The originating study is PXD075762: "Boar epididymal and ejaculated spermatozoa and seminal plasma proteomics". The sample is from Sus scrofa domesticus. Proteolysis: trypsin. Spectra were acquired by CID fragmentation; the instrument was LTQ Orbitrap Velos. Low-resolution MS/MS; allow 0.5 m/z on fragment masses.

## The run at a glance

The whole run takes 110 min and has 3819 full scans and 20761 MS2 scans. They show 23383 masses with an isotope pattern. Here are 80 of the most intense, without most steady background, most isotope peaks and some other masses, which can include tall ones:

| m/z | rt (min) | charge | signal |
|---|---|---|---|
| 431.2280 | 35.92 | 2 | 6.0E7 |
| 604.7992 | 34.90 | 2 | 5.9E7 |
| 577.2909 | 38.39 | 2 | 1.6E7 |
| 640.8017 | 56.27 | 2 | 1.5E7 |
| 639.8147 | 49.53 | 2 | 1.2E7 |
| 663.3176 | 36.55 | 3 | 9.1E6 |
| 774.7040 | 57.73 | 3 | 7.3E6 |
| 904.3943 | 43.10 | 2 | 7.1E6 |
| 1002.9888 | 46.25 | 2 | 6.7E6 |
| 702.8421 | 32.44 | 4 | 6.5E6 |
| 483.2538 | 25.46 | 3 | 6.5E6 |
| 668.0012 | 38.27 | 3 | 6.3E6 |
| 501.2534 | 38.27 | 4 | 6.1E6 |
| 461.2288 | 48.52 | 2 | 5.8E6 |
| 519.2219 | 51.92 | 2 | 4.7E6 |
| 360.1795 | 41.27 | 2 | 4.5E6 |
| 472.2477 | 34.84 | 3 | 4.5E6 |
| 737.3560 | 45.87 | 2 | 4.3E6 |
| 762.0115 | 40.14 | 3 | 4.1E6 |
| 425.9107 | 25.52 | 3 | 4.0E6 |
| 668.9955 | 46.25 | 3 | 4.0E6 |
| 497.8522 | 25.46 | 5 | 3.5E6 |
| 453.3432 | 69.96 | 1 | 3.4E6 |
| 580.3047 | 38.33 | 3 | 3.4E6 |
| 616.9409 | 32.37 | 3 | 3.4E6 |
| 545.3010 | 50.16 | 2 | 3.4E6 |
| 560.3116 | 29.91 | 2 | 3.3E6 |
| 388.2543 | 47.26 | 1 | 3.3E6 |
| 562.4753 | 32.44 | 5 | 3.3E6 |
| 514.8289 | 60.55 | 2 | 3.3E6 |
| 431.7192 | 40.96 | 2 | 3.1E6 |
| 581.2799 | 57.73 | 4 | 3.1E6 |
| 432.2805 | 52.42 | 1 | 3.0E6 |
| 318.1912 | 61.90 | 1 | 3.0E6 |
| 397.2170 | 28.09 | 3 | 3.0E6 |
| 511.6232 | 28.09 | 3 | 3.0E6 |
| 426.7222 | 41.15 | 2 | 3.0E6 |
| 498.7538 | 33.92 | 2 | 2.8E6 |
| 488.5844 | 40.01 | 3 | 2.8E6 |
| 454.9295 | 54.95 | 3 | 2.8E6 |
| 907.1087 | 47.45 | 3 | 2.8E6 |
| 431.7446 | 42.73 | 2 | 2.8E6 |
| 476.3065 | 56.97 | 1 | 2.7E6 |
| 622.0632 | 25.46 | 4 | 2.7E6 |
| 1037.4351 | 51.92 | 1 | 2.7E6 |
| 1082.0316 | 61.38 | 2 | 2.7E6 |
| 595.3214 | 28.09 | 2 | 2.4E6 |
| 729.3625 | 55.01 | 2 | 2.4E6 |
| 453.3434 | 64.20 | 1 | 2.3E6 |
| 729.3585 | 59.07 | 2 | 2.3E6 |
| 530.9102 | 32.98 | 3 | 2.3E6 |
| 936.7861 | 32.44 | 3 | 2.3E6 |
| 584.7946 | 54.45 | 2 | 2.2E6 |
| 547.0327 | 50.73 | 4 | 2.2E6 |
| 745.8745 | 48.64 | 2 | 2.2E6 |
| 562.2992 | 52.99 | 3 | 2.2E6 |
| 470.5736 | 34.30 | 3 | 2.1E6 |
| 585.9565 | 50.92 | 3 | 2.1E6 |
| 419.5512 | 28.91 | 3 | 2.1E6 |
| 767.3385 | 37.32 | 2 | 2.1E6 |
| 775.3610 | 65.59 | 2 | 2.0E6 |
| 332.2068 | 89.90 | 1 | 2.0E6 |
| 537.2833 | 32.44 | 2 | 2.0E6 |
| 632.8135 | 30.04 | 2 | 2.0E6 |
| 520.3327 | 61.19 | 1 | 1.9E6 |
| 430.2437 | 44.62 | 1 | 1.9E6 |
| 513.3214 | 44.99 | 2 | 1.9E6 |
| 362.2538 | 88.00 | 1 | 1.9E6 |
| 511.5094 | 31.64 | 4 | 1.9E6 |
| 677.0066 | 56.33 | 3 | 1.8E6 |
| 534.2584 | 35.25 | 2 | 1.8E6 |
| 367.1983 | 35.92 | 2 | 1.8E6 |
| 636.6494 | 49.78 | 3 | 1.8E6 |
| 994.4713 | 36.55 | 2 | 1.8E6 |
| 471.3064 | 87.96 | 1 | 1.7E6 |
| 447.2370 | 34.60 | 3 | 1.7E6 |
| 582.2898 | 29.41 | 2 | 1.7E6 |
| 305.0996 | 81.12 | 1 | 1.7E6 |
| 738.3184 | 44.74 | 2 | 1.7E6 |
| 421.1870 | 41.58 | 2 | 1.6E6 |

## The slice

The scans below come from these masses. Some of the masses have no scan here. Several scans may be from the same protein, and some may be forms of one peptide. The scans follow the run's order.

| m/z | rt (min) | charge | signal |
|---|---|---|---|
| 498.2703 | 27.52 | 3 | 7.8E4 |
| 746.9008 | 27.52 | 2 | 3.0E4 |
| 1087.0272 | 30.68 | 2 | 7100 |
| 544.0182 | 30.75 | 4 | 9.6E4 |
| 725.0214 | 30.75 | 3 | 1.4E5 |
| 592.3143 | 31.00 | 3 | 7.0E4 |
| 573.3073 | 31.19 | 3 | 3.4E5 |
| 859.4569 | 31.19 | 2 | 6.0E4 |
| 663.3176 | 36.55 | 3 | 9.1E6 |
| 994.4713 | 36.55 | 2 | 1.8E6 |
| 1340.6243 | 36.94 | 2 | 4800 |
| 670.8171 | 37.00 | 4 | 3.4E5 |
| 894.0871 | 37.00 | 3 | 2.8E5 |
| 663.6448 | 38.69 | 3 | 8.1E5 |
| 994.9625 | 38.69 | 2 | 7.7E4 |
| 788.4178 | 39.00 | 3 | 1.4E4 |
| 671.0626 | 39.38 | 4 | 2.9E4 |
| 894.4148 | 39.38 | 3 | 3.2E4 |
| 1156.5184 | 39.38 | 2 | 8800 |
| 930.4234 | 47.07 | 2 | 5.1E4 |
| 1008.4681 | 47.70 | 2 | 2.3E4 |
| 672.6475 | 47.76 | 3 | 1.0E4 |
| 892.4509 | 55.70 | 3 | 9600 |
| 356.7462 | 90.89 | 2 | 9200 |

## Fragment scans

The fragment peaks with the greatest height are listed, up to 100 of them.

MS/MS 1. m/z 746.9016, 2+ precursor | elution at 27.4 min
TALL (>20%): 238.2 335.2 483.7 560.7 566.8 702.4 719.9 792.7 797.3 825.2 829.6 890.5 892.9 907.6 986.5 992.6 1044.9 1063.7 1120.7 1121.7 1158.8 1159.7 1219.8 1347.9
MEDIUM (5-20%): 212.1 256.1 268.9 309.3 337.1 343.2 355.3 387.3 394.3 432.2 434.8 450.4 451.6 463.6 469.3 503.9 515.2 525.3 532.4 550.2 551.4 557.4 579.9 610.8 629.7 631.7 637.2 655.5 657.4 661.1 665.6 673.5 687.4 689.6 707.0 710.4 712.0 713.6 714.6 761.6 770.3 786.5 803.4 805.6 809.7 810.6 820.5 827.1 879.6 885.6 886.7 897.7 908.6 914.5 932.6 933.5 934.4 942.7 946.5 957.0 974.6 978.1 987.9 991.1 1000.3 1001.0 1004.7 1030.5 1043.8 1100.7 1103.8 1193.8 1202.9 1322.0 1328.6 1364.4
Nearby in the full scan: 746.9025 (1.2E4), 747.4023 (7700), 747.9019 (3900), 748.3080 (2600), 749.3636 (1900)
Fragment assignments:
335.2,y3
450.4,y4
551.4,y5
820.5,y7
907.6,y8
503.9,y9++
1063.7,y10
1120.7,y11
560.7,y11++
1219.8,y12
661.1,y13++
673.5,b8
829.6,b9
942.7,b10
1043.8,b11
1158.8,b12
355.3,b4-H2O
469.3,b6-H2O
655.5,b8-H2O
908.6,y8 M+1
1121.7,y11 M+1
1159.7,b12 M+1
Shortlist:
1) ATTVGGVSRLTDTSK | very high
Protein: Tubulin polymerization promoting protein family member 2 (TPPP2, A0A8D0QLY7)

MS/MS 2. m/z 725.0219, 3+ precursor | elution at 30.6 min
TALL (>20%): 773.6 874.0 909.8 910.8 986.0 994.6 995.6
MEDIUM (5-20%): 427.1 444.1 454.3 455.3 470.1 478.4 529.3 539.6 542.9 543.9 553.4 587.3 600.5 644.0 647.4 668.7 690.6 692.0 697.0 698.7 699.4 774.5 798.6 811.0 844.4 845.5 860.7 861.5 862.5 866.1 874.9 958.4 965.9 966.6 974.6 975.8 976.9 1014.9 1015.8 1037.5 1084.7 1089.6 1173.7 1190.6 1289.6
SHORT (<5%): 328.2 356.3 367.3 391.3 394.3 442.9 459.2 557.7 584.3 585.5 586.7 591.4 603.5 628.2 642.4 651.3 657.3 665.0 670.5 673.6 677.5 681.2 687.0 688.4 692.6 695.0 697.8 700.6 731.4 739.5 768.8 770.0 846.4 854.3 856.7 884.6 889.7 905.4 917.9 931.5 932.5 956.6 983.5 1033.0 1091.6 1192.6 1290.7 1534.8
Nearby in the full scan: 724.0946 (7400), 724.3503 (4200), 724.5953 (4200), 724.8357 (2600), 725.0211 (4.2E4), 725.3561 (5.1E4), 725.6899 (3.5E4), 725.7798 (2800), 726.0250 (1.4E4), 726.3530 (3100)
Fragment assignments:
367.3,y3
454.3,y4
553.4,y5
773.6,y7
974.6,y9
1089.6,y10
1190.6,y11
874.0,y16++
909.8,y17++
965.9,y18++
994.6,y19++
356.3,b4
884.6,b9
1084.7,b11
542.9,b11++
600.5,b12++
811.0,b16++
860.7,b17++
699.4,y6-NH3
774.5,y7 M+1
975.8,y9 M+1
Shortlist:
1) GKGIAGREDVTDNSGYVSGYK | very high
Protein: Tubulin polymerization promoting protein family member 2 (TPPP2, A0A8D0QLY7)

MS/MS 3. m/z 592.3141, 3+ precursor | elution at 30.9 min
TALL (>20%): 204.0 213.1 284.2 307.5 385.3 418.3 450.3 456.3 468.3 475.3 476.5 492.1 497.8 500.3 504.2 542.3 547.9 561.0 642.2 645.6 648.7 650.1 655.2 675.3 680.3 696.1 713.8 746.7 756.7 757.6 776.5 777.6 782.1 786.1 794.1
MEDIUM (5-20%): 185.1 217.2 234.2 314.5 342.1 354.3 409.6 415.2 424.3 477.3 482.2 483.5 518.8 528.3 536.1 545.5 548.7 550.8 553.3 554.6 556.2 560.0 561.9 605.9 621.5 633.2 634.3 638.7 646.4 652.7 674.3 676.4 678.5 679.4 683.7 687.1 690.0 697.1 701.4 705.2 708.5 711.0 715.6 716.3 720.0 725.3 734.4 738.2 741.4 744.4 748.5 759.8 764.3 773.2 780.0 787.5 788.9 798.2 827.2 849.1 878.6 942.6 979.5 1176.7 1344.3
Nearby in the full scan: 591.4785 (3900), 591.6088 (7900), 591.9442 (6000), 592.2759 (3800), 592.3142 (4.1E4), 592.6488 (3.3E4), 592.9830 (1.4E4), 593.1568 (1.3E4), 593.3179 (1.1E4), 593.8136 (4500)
Fragment assignments:
418.3,y4
475.3,y5
675.3,y7
776.5,y8
424.3,y9++
645.6,y13++
696.1,y14++
746.7,y15++
782.1,y16++
213.1,b2
284.2,b3
385.3,b4
642.2,b7
500.3,b10++
550.8,b11++
757.6,b16++
468.3,b5-H2O
725.3,b8-H2O
185.1,a2
676.4,y7 M+1
Shortlist:
1) DPATTGVTK[+57.0215]ATTVGGVSR | moderate
Protein: Tubulin polymerization promoting protein family member 2 (TPPP2, A0A8D0QLY7), if the peptide is right

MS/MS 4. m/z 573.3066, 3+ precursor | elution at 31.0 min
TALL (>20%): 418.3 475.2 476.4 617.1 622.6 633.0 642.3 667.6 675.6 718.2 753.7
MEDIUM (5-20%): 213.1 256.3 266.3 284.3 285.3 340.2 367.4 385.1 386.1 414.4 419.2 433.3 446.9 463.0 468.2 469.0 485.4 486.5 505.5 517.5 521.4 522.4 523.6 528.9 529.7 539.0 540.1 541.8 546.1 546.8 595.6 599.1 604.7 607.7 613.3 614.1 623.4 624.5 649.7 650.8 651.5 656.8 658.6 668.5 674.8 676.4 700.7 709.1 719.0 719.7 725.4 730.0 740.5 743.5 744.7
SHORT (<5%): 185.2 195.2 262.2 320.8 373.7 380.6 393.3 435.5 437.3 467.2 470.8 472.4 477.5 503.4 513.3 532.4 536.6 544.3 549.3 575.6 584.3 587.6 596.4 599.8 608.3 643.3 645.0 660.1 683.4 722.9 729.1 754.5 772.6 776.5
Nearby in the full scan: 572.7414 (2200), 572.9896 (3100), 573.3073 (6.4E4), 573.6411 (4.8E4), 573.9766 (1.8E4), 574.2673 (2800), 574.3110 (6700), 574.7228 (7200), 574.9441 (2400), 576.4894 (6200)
Fragment assignments:
262.2,y2
418.3,y4
475.2,y5
675.6,y7
776.5,y8
617.1,y13++
667.6,y14++
718.2,y15++
753.7,y16++
213.1,b2
284.3,b3
385.1,b4
642.3,b7
743.5,b8
522.4,b11++
622.6,b13++
650.8,b14++
709.1,y15-H2O++
468.2,b5-H2O
419.2,y4 M+1
476.4,y5 M+1
643.3,b7 M+1
676.4,y7 M+1
Shortlist:
1) DPATTGVTKATTVGGVSR | very high
Protein: Tubulin polymerization promoting protein family member 2 (TPPP2, A0A8D0QLY7)

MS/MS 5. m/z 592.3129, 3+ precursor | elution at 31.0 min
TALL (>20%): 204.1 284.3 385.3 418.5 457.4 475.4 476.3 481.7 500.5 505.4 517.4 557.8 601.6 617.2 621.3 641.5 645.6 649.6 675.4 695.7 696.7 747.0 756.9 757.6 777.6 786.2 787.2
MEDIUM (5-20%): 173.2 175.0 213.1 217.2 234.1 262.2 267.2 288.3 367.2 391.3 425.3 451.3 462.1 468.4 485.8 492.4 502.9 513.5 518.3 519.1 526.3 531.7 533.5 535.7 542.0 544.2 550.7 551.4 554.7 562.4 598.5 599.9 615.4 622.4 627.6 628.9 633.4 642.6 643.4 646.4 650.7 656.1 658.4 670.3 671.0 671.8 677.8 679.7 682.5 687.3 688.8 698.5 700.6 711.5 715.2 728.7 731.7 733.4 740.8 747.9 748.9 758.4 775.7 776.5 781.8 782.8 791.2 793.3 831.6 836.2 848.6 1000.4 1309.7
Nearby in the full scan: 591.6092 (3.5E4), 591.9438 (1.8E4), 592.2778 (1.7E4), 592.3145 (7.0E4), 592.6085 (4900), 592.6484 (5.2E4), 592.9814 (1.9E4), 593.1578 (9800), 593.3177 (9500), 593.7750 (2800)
Relative to scan 4, this peptide measures about 57.02 Da heavier. Recurring here: scan 4's b3, b4, y2, y4, y5, y7 and y8. Moved by the same mass, divided by the ion's charge: scan 4's b14++ to 679.7, y13++ to 645.6.
Fragment assignments:
262.2,y2
418.5,y4
475.4,y5
675.4,y7
776.5,y8
617.2,y12++
645.6,y13++
284.3,b3
385.3,b4
500.5,b10++
601.6,b12++
679.7,b14++
757.6,b16++
658.4,y7-NH3
367.2,b4-H2O
468.4,b5-H2O
476.3,y5 M+1
Shortlist:
1) DPATTGVTK[+57.0215]ATTVGGVSR | moderate
Protein: Tubulin polymerization promoting protein family member 2 (TPPP2, A0A8D0QLY7), if the peptide is right

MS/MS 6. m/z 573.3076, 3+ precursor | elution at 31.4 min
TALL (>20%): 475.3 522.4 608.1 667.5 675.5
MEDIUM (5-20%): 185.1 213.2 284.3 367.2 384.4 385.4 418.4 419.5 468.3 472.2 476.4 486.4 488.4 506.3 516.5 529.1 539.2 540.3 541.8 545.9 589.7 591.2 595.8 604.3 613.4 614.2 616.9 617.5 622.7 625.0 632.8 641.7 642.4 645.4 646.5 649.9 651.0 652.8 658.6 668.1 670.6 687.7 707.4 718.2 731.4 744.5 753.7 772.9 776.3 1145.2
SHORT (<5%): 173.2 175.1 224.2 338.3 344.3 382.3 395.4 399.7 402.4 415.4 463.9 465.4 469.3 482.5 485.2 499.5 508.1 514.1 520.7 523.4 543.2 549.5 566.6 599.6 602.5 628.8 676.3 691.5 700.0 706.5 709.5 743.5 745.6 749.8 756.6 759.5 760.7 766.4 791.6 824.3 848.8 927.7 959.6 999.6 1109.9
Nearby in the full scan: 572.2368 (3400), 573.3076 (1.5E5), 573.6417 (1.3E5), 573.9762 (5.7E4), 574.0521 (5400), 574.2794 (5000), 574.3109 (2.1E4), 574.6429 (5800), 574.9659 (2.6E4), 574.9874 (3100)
Same precursor as scan 4 and at about the same time. Shared peaks include that scan's b13++, y4, y5, y7, y13++, y14++, y15++ and y16++.
Fragment assignments:
175.1,y1
418.4,y4
475.3,y5
675.5,y7
488.4,y10++
539.2,y11++
616.9,y13++
667.5,y14++
718.2,y15++
753.7,y16++
213.2,b2
284.3,b3
385.4,b4
486.4,b5
642.4,b7
743.5,b8
522.4,b11++
622.7,b13++
344.3,y3-NH3
759.5,y8-NH3
608.1,y13-H2O++
658.6,y14-H2O++
367.2,b4-H2O
468.3,b5-H2O
613.4,b13-H2O++
670.6,b15-H2O++
469.3,b5-H2O M+1
476.4,y5 M+1
676.3,y7 M+1
Shortlist:
1) DPATTGVTKATTVGGVSR | very high
Protein: Tubulin polymerization promoting protein family member 2 (TPPP2, A0A8D0QLY7)

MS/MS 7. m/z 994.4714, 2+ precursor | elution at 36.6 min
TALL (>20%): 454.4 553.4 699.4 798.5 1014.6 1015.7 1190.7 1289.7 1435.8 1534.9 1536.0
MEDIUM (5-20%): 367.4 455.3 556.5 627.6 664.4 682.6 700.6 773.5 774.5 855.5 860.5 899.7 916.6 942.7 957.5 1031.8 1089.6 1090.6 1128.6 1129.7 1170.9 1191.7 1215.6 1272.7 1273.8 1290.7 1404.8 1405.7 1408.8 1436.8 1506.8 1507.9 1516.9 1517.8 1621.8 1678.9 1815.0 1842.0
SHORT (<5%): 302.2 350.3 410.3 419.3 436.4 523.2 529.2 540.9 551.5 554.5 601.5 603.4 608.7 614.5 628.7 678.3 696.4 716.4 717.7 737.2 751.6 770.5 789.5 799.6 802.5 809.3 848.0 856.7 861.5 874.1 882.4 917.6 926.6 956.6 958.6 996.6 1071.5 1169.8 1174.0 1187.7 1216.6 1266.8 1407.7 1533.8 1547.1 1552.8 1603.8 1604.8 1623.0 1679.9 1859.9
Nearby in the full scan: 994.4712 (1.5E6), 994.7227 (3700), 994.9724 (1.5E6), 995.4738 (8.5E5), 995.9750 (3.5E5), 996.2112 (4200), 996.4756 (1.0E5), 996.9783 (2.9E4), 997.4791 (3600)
Compared with scan 2, the neutral mass is about 185.12 Da lighter. The peaks in common include scan 2's y3, y4, y5, y7, y10, y11 and y16++. Moved by the same mass: scan 2's b9 to 699.4 (b7 here), b11 to 899.7 (b9 here).
Fragment assignments:
367.4,y3
454.4,y4
553.4,y5
716.4,y6
773.5,y7
860.5,y8
1089.6,y10
1190.7,y11
1289.7,y12
1404.8,y13
1533.8,y14
874.1,y16++
699.4,b7
798.5,b8
899.7,b9
1014.6,b10
1128.6,b11
1215.6,b12
1272.7,b13
1435.8,b14
1534.9,b15
1621.8,b16
1678.9,b17
1842.0,b18
350.3,y3-NH3
956.6,y9-H2O
957.5,y9-NH3
1071.5,y10-H2O
682.6,b7-NH3
996.6,b10-H2O
1517.8,b15-NH3
1603.8,b16-H2O
556.5,a6
770.5,a8
1407.7,a14
1506.8,a15
455.3,y4 M+1
554.5,y5 M+1
700.6,b7 M+1
774.5,y7 M+1
799.6,b8 M+1
861.5,y8 M+1
958.6,y9-NH3 M+1
1015.7,b10 M+1
1090.6,y10 M+1
1191.7,y11 M+1
1216.6,b12 M+1
1273.8,b13 M+1
1290.7,y12 M+1
1405.7,y13 M+1
1436.8,b14 M+1
1536.0,b15 M+1
1623.0,b16 M+1
1679.9,b17 M+1
Shortlist:
1) GIAGREDVTDNSGYVSGYK | very high
Protein: Tubulin polymerization promoting protein family member 2 (TPPP2, A0A8D0QLY7)

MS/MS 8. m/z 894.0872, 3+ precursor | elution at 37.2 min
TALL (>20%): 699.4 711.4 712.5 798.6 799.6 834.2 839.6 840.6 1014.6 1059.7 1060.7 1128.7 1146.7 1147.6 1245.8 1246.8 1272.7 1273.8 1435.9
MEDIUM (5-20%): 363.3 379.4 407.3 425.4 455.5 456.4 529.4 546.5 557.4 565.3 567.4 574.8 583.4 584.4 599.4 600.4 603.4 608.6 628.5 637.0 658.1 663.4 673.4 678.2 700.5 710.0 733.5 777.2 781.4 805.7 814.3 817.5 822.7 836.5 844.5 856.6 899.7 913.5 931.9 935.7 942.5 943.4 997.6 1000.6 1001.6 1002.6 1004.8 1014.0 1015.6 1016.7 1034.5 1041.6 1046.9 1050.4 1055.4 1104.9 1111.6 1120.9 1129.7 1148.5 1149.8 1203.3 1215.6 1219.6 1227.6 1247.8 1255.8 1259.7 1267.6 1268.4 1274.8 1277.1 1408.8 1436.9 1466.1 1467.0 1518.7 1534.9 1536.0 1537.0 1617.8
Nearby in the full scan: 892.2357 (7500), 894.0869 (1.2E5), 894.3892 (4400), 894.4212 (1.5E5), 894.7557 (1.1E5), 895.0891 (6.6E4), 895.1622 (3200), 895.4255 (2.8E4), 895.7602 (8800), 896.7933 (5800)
Relative to scan 7, this peptide measures about 692.31 Da heavier. Shared peaks include that scan's b7, b8, b9, b10, b13, b14 and b15. Moved by the same mass: that scan's y3 to 1059.7 (y10 here), y4 to 1146.7 (y11 here), y5 to 1245.8 (y12 here), y6 to 1408.8 (y13 here).
Fragment assignments:
425.4,y3
583.4,y5
711.4,y7
839.6,y8
1002.6,y9
1059.7,y10
1146.7,y11
1245.8,y12
1408.8,y13
733.5,y14++
777.2,y15++
834.2,y16++
1255.8,y24++
455.5,b5
584.4,b6
699.4,b7
798.6,b8
899.7,b9
1014.6,b10
608.6,b12++
1272.7,b13
637.0,b13++
1435.9,b14
1534.9,b15
1267.6,b25++
407.3,y3-H2O
1041.6,y10-H2O
997.6,b10-NH3
1111.6,b11-NH3
1128.7,b11 or b23++
700.5,b7 M+1
712.5,y7 M+1
1015.6,b10 M+1
1147.6,y11 M+1
1246.8,y12 M+1
1436.9,b14 M+1
1536.0,b15 M+1
Shortlist:
1) GIAGREDVTDNSGYVSGYKGAGTYDK | very high
Protein: Tubulin polymerization promoting protein family member 2 (TPPP2, A0A8D0QLY7)

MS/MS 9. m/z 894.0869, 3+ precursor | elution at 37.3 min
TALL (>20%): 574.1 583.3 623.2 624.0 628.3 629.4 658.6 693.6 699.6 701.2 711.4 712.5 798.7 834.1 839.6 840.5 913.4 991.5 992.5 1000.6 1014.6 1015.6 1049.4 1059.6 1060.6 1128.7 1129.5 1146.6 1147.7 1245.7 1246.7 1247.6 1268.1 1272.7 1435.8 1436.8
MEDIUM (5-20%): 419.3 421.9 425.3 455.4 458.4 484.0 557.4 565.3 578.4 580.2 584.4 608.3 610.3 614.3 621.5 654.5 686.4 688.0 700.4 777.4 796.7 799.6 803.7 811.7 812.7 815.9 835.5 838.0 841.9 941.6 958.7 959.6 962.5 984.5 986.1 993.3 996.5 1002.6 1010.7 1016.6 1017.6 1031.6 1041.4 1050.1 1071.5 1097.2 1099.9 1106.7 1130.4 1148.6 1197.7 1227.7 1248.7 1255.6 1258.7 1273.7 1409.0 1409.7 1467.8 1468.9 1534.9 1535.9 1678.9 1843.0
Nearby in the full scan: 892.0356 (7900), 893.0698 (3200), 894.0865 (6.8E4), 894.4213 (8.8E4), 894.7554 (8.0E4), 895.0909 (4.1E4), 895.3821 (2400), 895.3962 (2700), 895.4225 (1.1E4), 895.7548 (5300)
The same precursor as scan 8 and at about the same time. The peaks in common include scan 8's y5, y7, y8, y9, y10, y11, y12 and y16++.
Fragment assignments:
425.3,y3
583.3,y5
654.5,y6
711.4,y7
839.6,y8
1002.6,y9
1059.6,y10
1146.6,y11
574.1,y11++
1245.7,y12
834.1,y16++
991.5,y19++
455.4,b5
699.6,b7
798.7,b8
1014.6,b10
608.3,b12++
1272.7,b13
1435.8,b14
1534.9,b15
811.7,b16++
1678.9,b17
984.5,y9-H2O
1227.7,y12-H2O
1258.7,b25-H2O++
1049.4,y20++ or b21++
1128.7,b11 or b23++
712.5,y7 M+1
799.6,b8 M+1
1015.6,b10 M+1
1060.6,y10 M+1
1246.7,y12 M+1
1273.7,b13 M+1
1436.8,b14 M+1
1535.9,b15 M+1
Shortlist:
1) GIAGREDVTDNSGYVSGYKGAGTYDK | very high
Protein: Tubulin polymerization promoting protein family member 2 (TPPP2, A0A8D0QLY7)

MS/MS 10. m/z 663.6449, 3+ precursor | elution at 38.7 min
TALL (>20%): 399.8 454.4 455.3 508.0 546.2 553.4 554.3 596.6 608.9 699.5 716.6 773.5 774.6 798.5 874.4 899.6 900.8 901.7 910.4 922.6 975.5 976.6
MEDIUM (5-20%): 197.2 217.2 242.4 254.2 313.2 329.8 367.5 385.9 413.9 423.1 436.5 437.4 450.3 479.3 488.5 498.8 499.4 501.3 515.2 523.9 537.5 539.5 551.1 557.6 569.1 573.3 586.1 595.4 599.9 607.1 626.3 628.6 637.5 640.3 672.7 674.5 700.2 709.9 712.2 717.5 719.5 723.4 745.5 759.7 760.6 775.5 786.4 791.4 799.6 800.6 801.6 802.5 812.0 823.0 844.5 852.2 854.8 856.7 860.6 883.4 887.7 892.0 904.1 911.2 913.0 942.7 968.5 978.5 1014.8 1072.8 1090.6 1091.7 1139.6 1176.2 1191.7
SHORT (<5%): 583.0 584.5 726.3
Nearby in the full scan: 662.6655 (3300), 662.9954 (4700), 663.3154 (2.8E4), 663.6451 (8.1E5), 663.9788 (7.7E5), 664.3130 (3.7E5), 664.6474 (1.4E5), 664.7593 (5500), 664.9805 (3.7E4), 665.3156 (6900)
Against scan 7, the neutral mass is about 0.98 Da heavier. Recurring here: scan 7's b8, b9, y4, y5, y6, y7, y8 and y16++.
Fragment assignments:
454.4,y4
553.4,y5
716.6,y6
773.5,y7
860.6,y8
975.5,y9
488.5,y9++
1090.6,y10
546.2,y10++
1191.7,y11
596.6,y11++
874.4,y16++
607.1,y17+++
242.4,b3
584.5,b6
699.5,b7
798.5,b8
399.8,b8++
899.6,b9
450.3,b9++
508.0,b10++
608.9,b12++
812.0,b16++
599.9,b12-H2O++
628.6,b13-H2O++
554.3,y5 M+1
717.5,y6 M+1
774.6,y7 M+1
799.6,b8 M+1
976.6,y9 M+1
Shortlist:
1) GIAGREDVTDN[+0.9840]SGYVSGYK | high
Protein: Tubulin polymerization promoting protein family member 2 (TPPP2, A0A8D0QLY7)

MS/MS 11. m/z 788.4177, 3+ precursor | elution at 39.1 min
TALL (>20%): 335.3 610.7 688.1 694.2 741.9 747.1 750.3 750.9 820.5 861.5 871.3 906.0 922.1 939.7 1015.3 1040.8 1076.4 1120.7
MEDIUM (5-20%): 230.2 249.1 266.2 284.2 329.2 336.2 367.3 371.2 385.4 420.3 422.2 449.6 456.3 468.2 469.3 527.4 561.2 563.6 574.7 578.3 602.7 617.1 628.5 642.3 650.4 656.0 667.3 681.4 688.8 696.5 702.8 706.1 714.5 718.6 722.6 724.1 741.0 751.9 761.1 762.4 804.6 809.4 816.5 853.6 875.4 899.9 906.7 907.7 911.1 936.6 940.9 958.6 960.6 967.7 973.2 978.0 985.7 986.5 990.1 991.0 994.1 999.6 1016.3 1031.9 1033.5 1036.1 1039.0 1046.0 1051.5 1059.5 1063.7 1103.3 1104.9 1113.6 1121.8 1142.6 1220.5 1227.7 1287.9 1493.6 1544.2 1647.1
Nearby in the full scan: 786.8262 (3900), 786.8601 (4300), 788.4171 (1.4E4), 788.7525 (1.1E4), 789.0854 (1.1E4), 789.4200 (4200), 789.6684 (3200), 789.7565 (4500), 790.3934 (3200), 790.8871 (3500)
Against scan 6, this peptide measures about 645.33 Da heavier. The peaks in common include scan 6's b3, b4 and b7. Moved by the same mass, divided by the ion's charge: that scan's y1 to 820.5 (y7 here), y4 to 1063.7 (y10 here), y5 to 1120.7 (y11 here), y11++ to 861.5 (y17++ here), y13++ to 939.7 (y19++ here).
Fragment assignments:
335.3,y3
820.5,y7
1063.7,y10
1120.7,y11
610.7,y12++
747.1,y15++
861.5,y17++
911.1,y18++
939.7,y19++
990.1,y20++
1040.8,y21++
694.2,y21+++
1076.4,y22++
750.3,y23+++
284.2,b3
385.4,b4
642.3,b7
1015.3,b21++
266.2,b3-H2O
853.6,b9-H2O
1121.8,y11 M+1
Shortlist:
1) DPATTGVTKATTVGGVSRLTDTSK | very high
Protein: Tubulin polymerization promoting protein family member 2 (TPPP2, A0A8D0QLY7)

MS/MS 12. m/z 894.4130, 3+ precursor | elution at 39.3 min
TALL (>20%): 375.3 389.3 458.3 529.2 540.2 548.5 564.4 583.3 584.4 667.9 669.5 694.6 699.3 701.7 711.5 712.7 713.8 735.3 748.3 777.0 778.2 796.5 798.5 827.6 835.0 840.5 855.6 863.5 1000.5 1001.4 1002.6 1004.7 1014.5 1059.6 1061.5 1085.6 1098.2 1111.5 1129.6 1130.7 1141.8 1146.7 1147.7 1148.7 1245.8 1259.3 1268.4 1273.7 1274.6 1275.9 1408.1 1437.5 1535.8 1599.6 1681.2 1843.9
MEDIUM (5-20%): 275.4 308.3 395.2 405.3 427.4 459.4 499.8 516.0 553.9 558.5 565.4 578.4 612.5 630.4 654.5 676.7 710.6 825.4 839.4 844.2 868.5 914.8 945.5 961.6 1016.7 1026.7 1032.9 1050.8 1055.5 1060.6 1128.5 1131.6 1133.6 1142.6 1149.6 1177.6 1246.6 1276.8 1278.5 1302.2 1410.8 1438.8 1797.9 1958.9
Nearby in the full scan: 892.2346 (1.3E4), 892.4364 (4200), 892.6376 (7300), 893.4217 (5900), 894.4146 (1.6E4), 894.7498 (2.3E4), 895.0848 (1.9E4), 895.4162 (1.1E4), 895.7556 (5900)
Against scan 8, the neutral mass is about 0.98 Da heavier. The peaks in common include scan 8's y5, y7, y8, y9, y10, y11, y12 and y15++.
Fragment assignments:
583.3,y5
654.5,y6
711.5,y7
839.4,y8
1002.6,y9
1059.6,y10
1146.7,y11
1245.8,y12
777.0,y15++
699.3,b7
798.5,b8
1129.6,b11
1273.7,b13
1535.8,b15
840.5,b17++
1268.4,b25++
825.4,y16-H2O++
1259.3,b25-H2O++
427.4,a5
1014.5,b10 or b20++
1060.6,y10 M+1
1130.7,b11 M+1
1147.7,y11 M+1
1246.6,y12 M+1
1274.6,b13 M+1
Shortlist:
1) GIAGREDVTDN[+0.9840]SGYVSGYKGAGTYDK | high
Protein: Tubulin polymerization promoting protein family member 2 (TPPP2, A0A8D0QLY7)

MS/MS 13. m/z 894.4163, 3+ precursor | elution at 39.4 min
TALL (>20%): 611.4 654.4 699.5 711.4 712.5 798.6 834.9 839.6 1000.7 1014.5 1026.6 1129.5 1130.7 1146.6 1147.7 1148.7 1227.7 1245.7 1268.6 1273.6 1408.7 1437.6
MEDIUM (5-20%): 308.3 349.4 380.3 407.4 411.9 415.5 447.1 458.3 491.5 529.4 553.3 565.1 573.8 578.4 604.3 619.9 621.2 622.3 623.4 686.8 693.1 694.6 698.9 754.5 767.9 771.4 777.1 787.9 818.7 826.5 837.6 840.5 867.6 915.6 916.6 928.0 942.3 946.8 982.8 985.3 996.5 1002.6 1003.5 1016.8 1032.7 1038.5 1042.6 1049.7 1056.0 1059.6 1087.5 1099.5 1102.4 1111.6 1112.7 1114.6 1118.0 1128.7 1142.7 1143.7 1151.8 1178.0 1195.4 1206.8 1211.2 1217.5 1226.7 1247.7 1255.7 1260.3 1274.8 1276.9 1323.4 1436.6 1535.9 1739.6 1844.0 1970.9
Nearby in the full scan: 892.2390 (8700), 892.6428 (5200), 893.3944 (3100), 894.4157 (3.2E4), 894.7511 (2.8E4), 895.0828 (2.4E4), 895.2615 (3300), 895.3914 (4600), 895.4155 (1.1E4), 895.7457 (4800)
The same precursor as scan 12 and at about the same time. The peaks in common include that scan's y6, y7, y8, y9, y10, y11, y12 and y15++.
Fragment assignments:
654.4,y6
711.4,y7
839.6,y8
1002.6,y9
1059.6,y10
1146.6,y11
573.8,y11++
1245.7,y12
1408.7,y13
777.1,y15++
942.3,y18++
1049.7,y20++
699.5,b7
1273.6,b13
1436.6,b14
1970.9,b19
1042.6,y10-NH3
1227.7,y12-H2O
996.5,b10-H2O
1111.6,b11-H2O
1014.5,b10 or b20++
1129.5,b23++ or b11
712.5,y7 M+1
1112.7,b11-H2O M+1
1147.7,y11 M+1
1274.8,b13 M+1
Shortlist:
1) GIAGREDVTDN[+0.9840]SGYVSGYKGAGTYDK | high
Protein: Tubulin polymerization promoting protein family member 2 (TPPP2, A0A8D0QLY7)

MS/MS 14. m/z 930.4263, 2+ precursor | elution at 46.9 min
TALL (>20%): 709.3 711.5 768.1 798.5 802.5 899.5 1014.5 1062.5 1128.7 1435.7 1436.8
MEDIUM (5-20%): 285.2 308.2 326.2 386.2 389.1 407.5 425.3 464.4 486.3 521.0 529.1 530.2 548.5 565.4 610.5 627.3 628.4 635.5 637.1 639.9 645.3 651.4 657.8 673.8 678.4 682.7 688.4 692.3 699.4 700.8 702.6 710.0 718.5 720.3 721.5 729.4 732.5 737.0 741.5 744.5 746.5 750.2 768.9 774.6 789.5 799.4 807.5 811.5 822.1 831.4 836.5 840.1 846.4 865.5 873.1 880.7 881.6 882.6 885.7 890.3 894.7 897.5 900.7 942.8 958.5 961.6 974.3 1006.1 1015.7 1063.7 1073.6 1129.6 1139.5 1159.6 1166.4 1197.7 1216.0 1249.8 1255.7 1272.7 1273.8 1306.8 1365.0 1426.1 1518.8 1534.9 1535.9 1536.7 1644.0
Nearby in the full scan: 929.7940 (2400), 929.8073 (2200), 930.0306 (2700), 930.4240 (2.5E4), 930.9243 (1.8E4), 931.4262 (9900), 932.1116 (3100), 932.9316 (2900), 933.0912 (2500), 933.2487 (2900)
Compared with scan 7, this peptide measures about 128.09 Da lighter. The peaks in common include scan 7's b7, b8, b9, b10, b11, b13, b14 and b15. Shifted by that mass: that scan's y4 to 326.2 (y3 here), y5 to 425.3 (y4 here), y7 to 645.3 (y6 here), y8 to 732.5 (y7 here), y10 to 961.6 (y9 here).
Fragment assignments:
326.2,y3
425.3,y4
645.3,y6
732.5,y7
846.4,y8
961.6,y9
1062.5,y10
699.4,b7
798.5,b8
899.5,b9
1014.5,b10
1128.7,b11
1272.7,b13
1435.7,b14
718.5,b14++
1534.9,b15
768.1,b15++
840.1,b17++
308.2,y3-H2O
627.3,y6-H2O
882.6,b9-NH3
1197.7,b12-H2O
802.5,b16-H2O++
799.4,b8 M+1
900.7,b9 M+1
1015.7,b10 M+1
1063.7,y10 M+1
1129.6,b11 M+1
1273.8,b13 M+1
1436.8,b14 M+1
1535.9,b15 M+1
Shortlist:
1) GIAGREDVTDNSGYVSGY | very high
Protein: Tubulin polymerization promoting protein family member 2 (TPPP2, A0A8D0QLY7)

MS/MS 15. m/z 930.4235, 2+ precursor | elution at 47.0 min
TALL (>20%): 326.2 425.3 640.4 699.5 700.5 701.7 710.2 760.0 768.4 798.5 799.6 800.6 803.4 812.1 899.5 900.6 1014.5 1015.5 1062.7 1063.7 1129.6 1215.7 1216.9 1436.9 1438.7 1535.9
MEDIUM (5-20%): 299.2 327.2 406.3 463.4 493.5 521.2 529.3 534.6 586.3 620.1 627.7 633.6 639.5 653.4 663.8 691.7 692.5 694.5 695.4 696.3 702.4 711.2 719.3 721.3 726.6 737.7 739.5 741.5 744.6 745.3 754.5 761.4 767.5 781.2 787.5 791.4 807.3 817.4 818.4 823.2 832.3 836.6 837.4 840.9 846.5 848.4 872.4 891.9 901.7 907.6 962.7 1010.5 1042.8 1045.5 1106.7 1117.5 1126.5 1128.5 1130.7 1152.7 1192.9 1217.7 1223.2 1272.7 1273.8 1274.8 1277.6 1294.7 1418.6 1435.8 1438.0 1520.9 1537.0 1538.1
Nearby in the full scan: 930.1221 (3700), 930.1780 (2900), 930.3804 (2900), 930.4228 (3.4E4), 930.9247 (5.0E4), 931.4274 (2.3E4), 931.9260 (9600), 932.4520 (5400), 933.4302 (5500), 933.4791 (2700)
Same precursor as scan 14 and at about the same time. Shared peaks include that scan's b8, b9, b10, b13, b14, y3, y4 and y8.
Fragment assignments:
326.2,y3
425.3,y4
846.5,y8
299.2,b4
699.5,b7
798.5,b8
899.5,b9
1014.5,b10
1215.7,b12
1272.7,b13
1435.8,b14
700.5,b7 M+1
900.6,b9 M+1
1015.5,b10 M+1
1273.8,b13 M+1
Shortlist:
1) GIAGREDVTDNSGYVSGY | very high
Protein: Tubulin polymerization promoting protein family member 2 (TPPP2, A0A8D0QLY7)

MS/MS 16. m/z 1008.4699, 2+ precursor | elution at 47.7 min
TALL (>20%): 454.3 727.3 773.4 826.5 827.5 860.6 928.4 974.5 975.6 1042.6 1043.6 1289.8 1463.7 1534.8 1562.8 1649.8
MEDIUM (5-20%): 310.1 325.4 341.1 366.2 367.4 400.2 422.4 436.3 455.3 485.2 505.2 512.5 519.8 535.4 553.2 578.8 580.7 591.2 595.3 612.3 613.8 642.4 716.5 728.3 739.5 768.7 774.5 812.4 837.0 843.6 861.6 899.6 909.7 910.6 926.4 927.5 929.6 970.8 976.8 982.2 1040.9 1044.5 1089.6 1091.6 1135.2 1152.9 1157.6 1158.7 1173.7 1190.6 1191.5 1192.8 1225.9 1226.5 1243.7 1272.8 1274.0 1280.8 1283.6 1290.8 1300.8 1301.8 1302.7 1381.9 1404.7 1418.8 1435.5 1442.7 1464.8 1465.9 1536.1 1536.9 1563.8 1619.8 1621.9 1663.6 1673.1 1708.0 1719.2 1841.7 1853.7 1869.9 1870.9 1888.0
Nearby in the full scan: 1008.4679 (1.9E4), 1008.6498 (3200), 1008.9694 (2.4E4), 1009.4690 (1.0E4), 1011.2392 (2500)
Relative to scan 7, the neutral mass is about 28.00 Da heavier. Recurring here: that scan's y4, y6, y7, y8, y10, y11, y12 and y13. Moved by the same mass: scan 7's b7 to 727.3, b8 to 826.5, b9 to 927.5, b10 to 1042.6, b12 to 1243.7.
Fragment assignments:
367.4,y3
454.3,y4
716.5,y6
773.4,y7
860.6,y8
974.5,y9
1089.6,y10
1190.6,y11
1289.8,y12
1404.7,y13
909.7,y17++
612.3,b6
727.3,b7
826.5,b8
927.5,b9
1042.6,b10
578.8,b11++
1243.7,b12
1300.8,b13
1463.7,b14
1562.8,b15
1649.8,b16
1869.9,b18
436.3,y4-H2O
535.4,y5-H2O
595.3,b6-NH3
1226.5,b12-NH3
1283.6,b13-NH3
899.6,a9
1534.8,a15
728.3,b7 M+1
774.5,y7 M+1
861.6,y8 M+1
1043.6,b10 M+1
1191.5,y11 M+1
1290.8,y12 M+1
1464.8,b14 M+1
1563.8,b15 M+1
Shortlist:
1) [+27.9949]-GIAGREDVTDNSGYVSGYK | high
Protein: Tubulin polymerization promoting protein family member 2 (TPPP2, A0A8D0QLY7)

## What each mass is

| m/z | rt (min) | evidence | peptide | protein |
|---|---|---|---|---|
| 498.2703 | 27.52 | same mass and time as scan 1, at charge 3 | ATTVGGVSRLTDTSK | TPPP2 |
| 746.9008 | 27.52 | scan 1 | ATTVGGVSRLTDTSK | TPPP2 |
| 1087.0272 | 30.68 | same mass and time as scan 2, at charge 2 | GKGIAGREDVTDNSGYVSGYK | TPPP2 |
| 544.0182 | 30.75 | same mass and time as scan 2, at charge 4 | GKGIAGREDVTDNSGYVSGYK | TPPP2 |
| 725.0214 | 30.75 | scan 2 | GKGIAGREDVTDNSGYVSGYK | TPPP2 |
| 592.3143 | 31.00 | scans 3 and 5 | DPATTGVTK[+57.0215]ATTVGGVSR (uncertain) | TPPP2, if the peptide is right |
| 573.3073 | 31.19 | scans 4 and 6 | DPATTGVTKATTVGGVSR | TPPP2 |
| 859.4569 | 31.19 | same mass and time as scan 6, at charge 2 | DPATTGVTKATTVGGVSR | TPPP2 |
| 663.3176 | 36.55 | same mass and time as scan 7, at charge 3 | GIAGREDVTDNSGYVSGYK | TPPP2 |
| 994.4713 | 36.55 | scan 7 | GIAGREDVTDNSGYVSGYK | TPPP2 |
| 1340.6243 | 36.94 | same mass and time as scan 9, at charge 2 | GIAGREDVTDNSGYVSGYKGAGTYDK | TPPP2 |
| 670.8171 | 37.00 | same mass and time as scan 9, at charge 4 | GIAGREDVTDNSGYVSGYKGAGTYDK | TPPP2 |
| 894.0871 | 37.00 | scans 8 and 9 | GIAGREDVTDNSGYVSGYKGAGTYDK | TPPP2 |
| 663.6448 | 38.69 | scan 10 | GIAGREDVTDN[+0.9840]SGYVSGYK | TPPP2 |
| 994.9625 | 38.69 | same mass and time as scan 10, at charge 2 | GIAGREDVTDN[+0.9840]SGYVSGYK | TPPP2 |
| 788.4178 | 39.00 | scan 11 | DPATTGVTKATTVGGVSRLTDTSK | TPPP2 |
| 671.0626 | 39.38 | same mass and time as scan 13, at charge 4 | GIAGREDVTDN[+0.9840]SGYVSGYKGAGTYDK | TPPP2 |
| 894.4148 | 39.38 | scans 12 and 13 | GIAGREDVTDN[+0.9840]SGYVSGYKGAGTYDK | TPPP2 |
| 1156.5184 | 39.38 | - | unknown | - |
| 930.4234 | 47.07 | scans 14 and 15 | GIAGREDVTDNSGYVSGY | TPPP2 |
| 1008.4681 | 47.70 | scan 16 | [+27.9949]-GIAGREDVTDNSGYVSGYK | TPPP2 |
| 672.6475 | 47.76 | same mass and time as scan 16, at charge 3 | [+27.9949]-GIAGREDVTDNSGYVSGYK | TPPP2 |
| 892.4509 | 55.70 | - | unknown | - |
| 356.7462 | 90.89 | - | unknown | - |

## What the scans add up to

- Scans 1, 2, 4, 6, 7, 8, 9, 10, 11, 12, 13, 14, 15 and 16: 7 peptides of Tubulin polymerization promoting protein family member 2 (TPPP2, A0A8D0QLY7). These scans cover residues 102-125 and 140-167 of its 171 residues. Scans 3 and 5 may belong here too.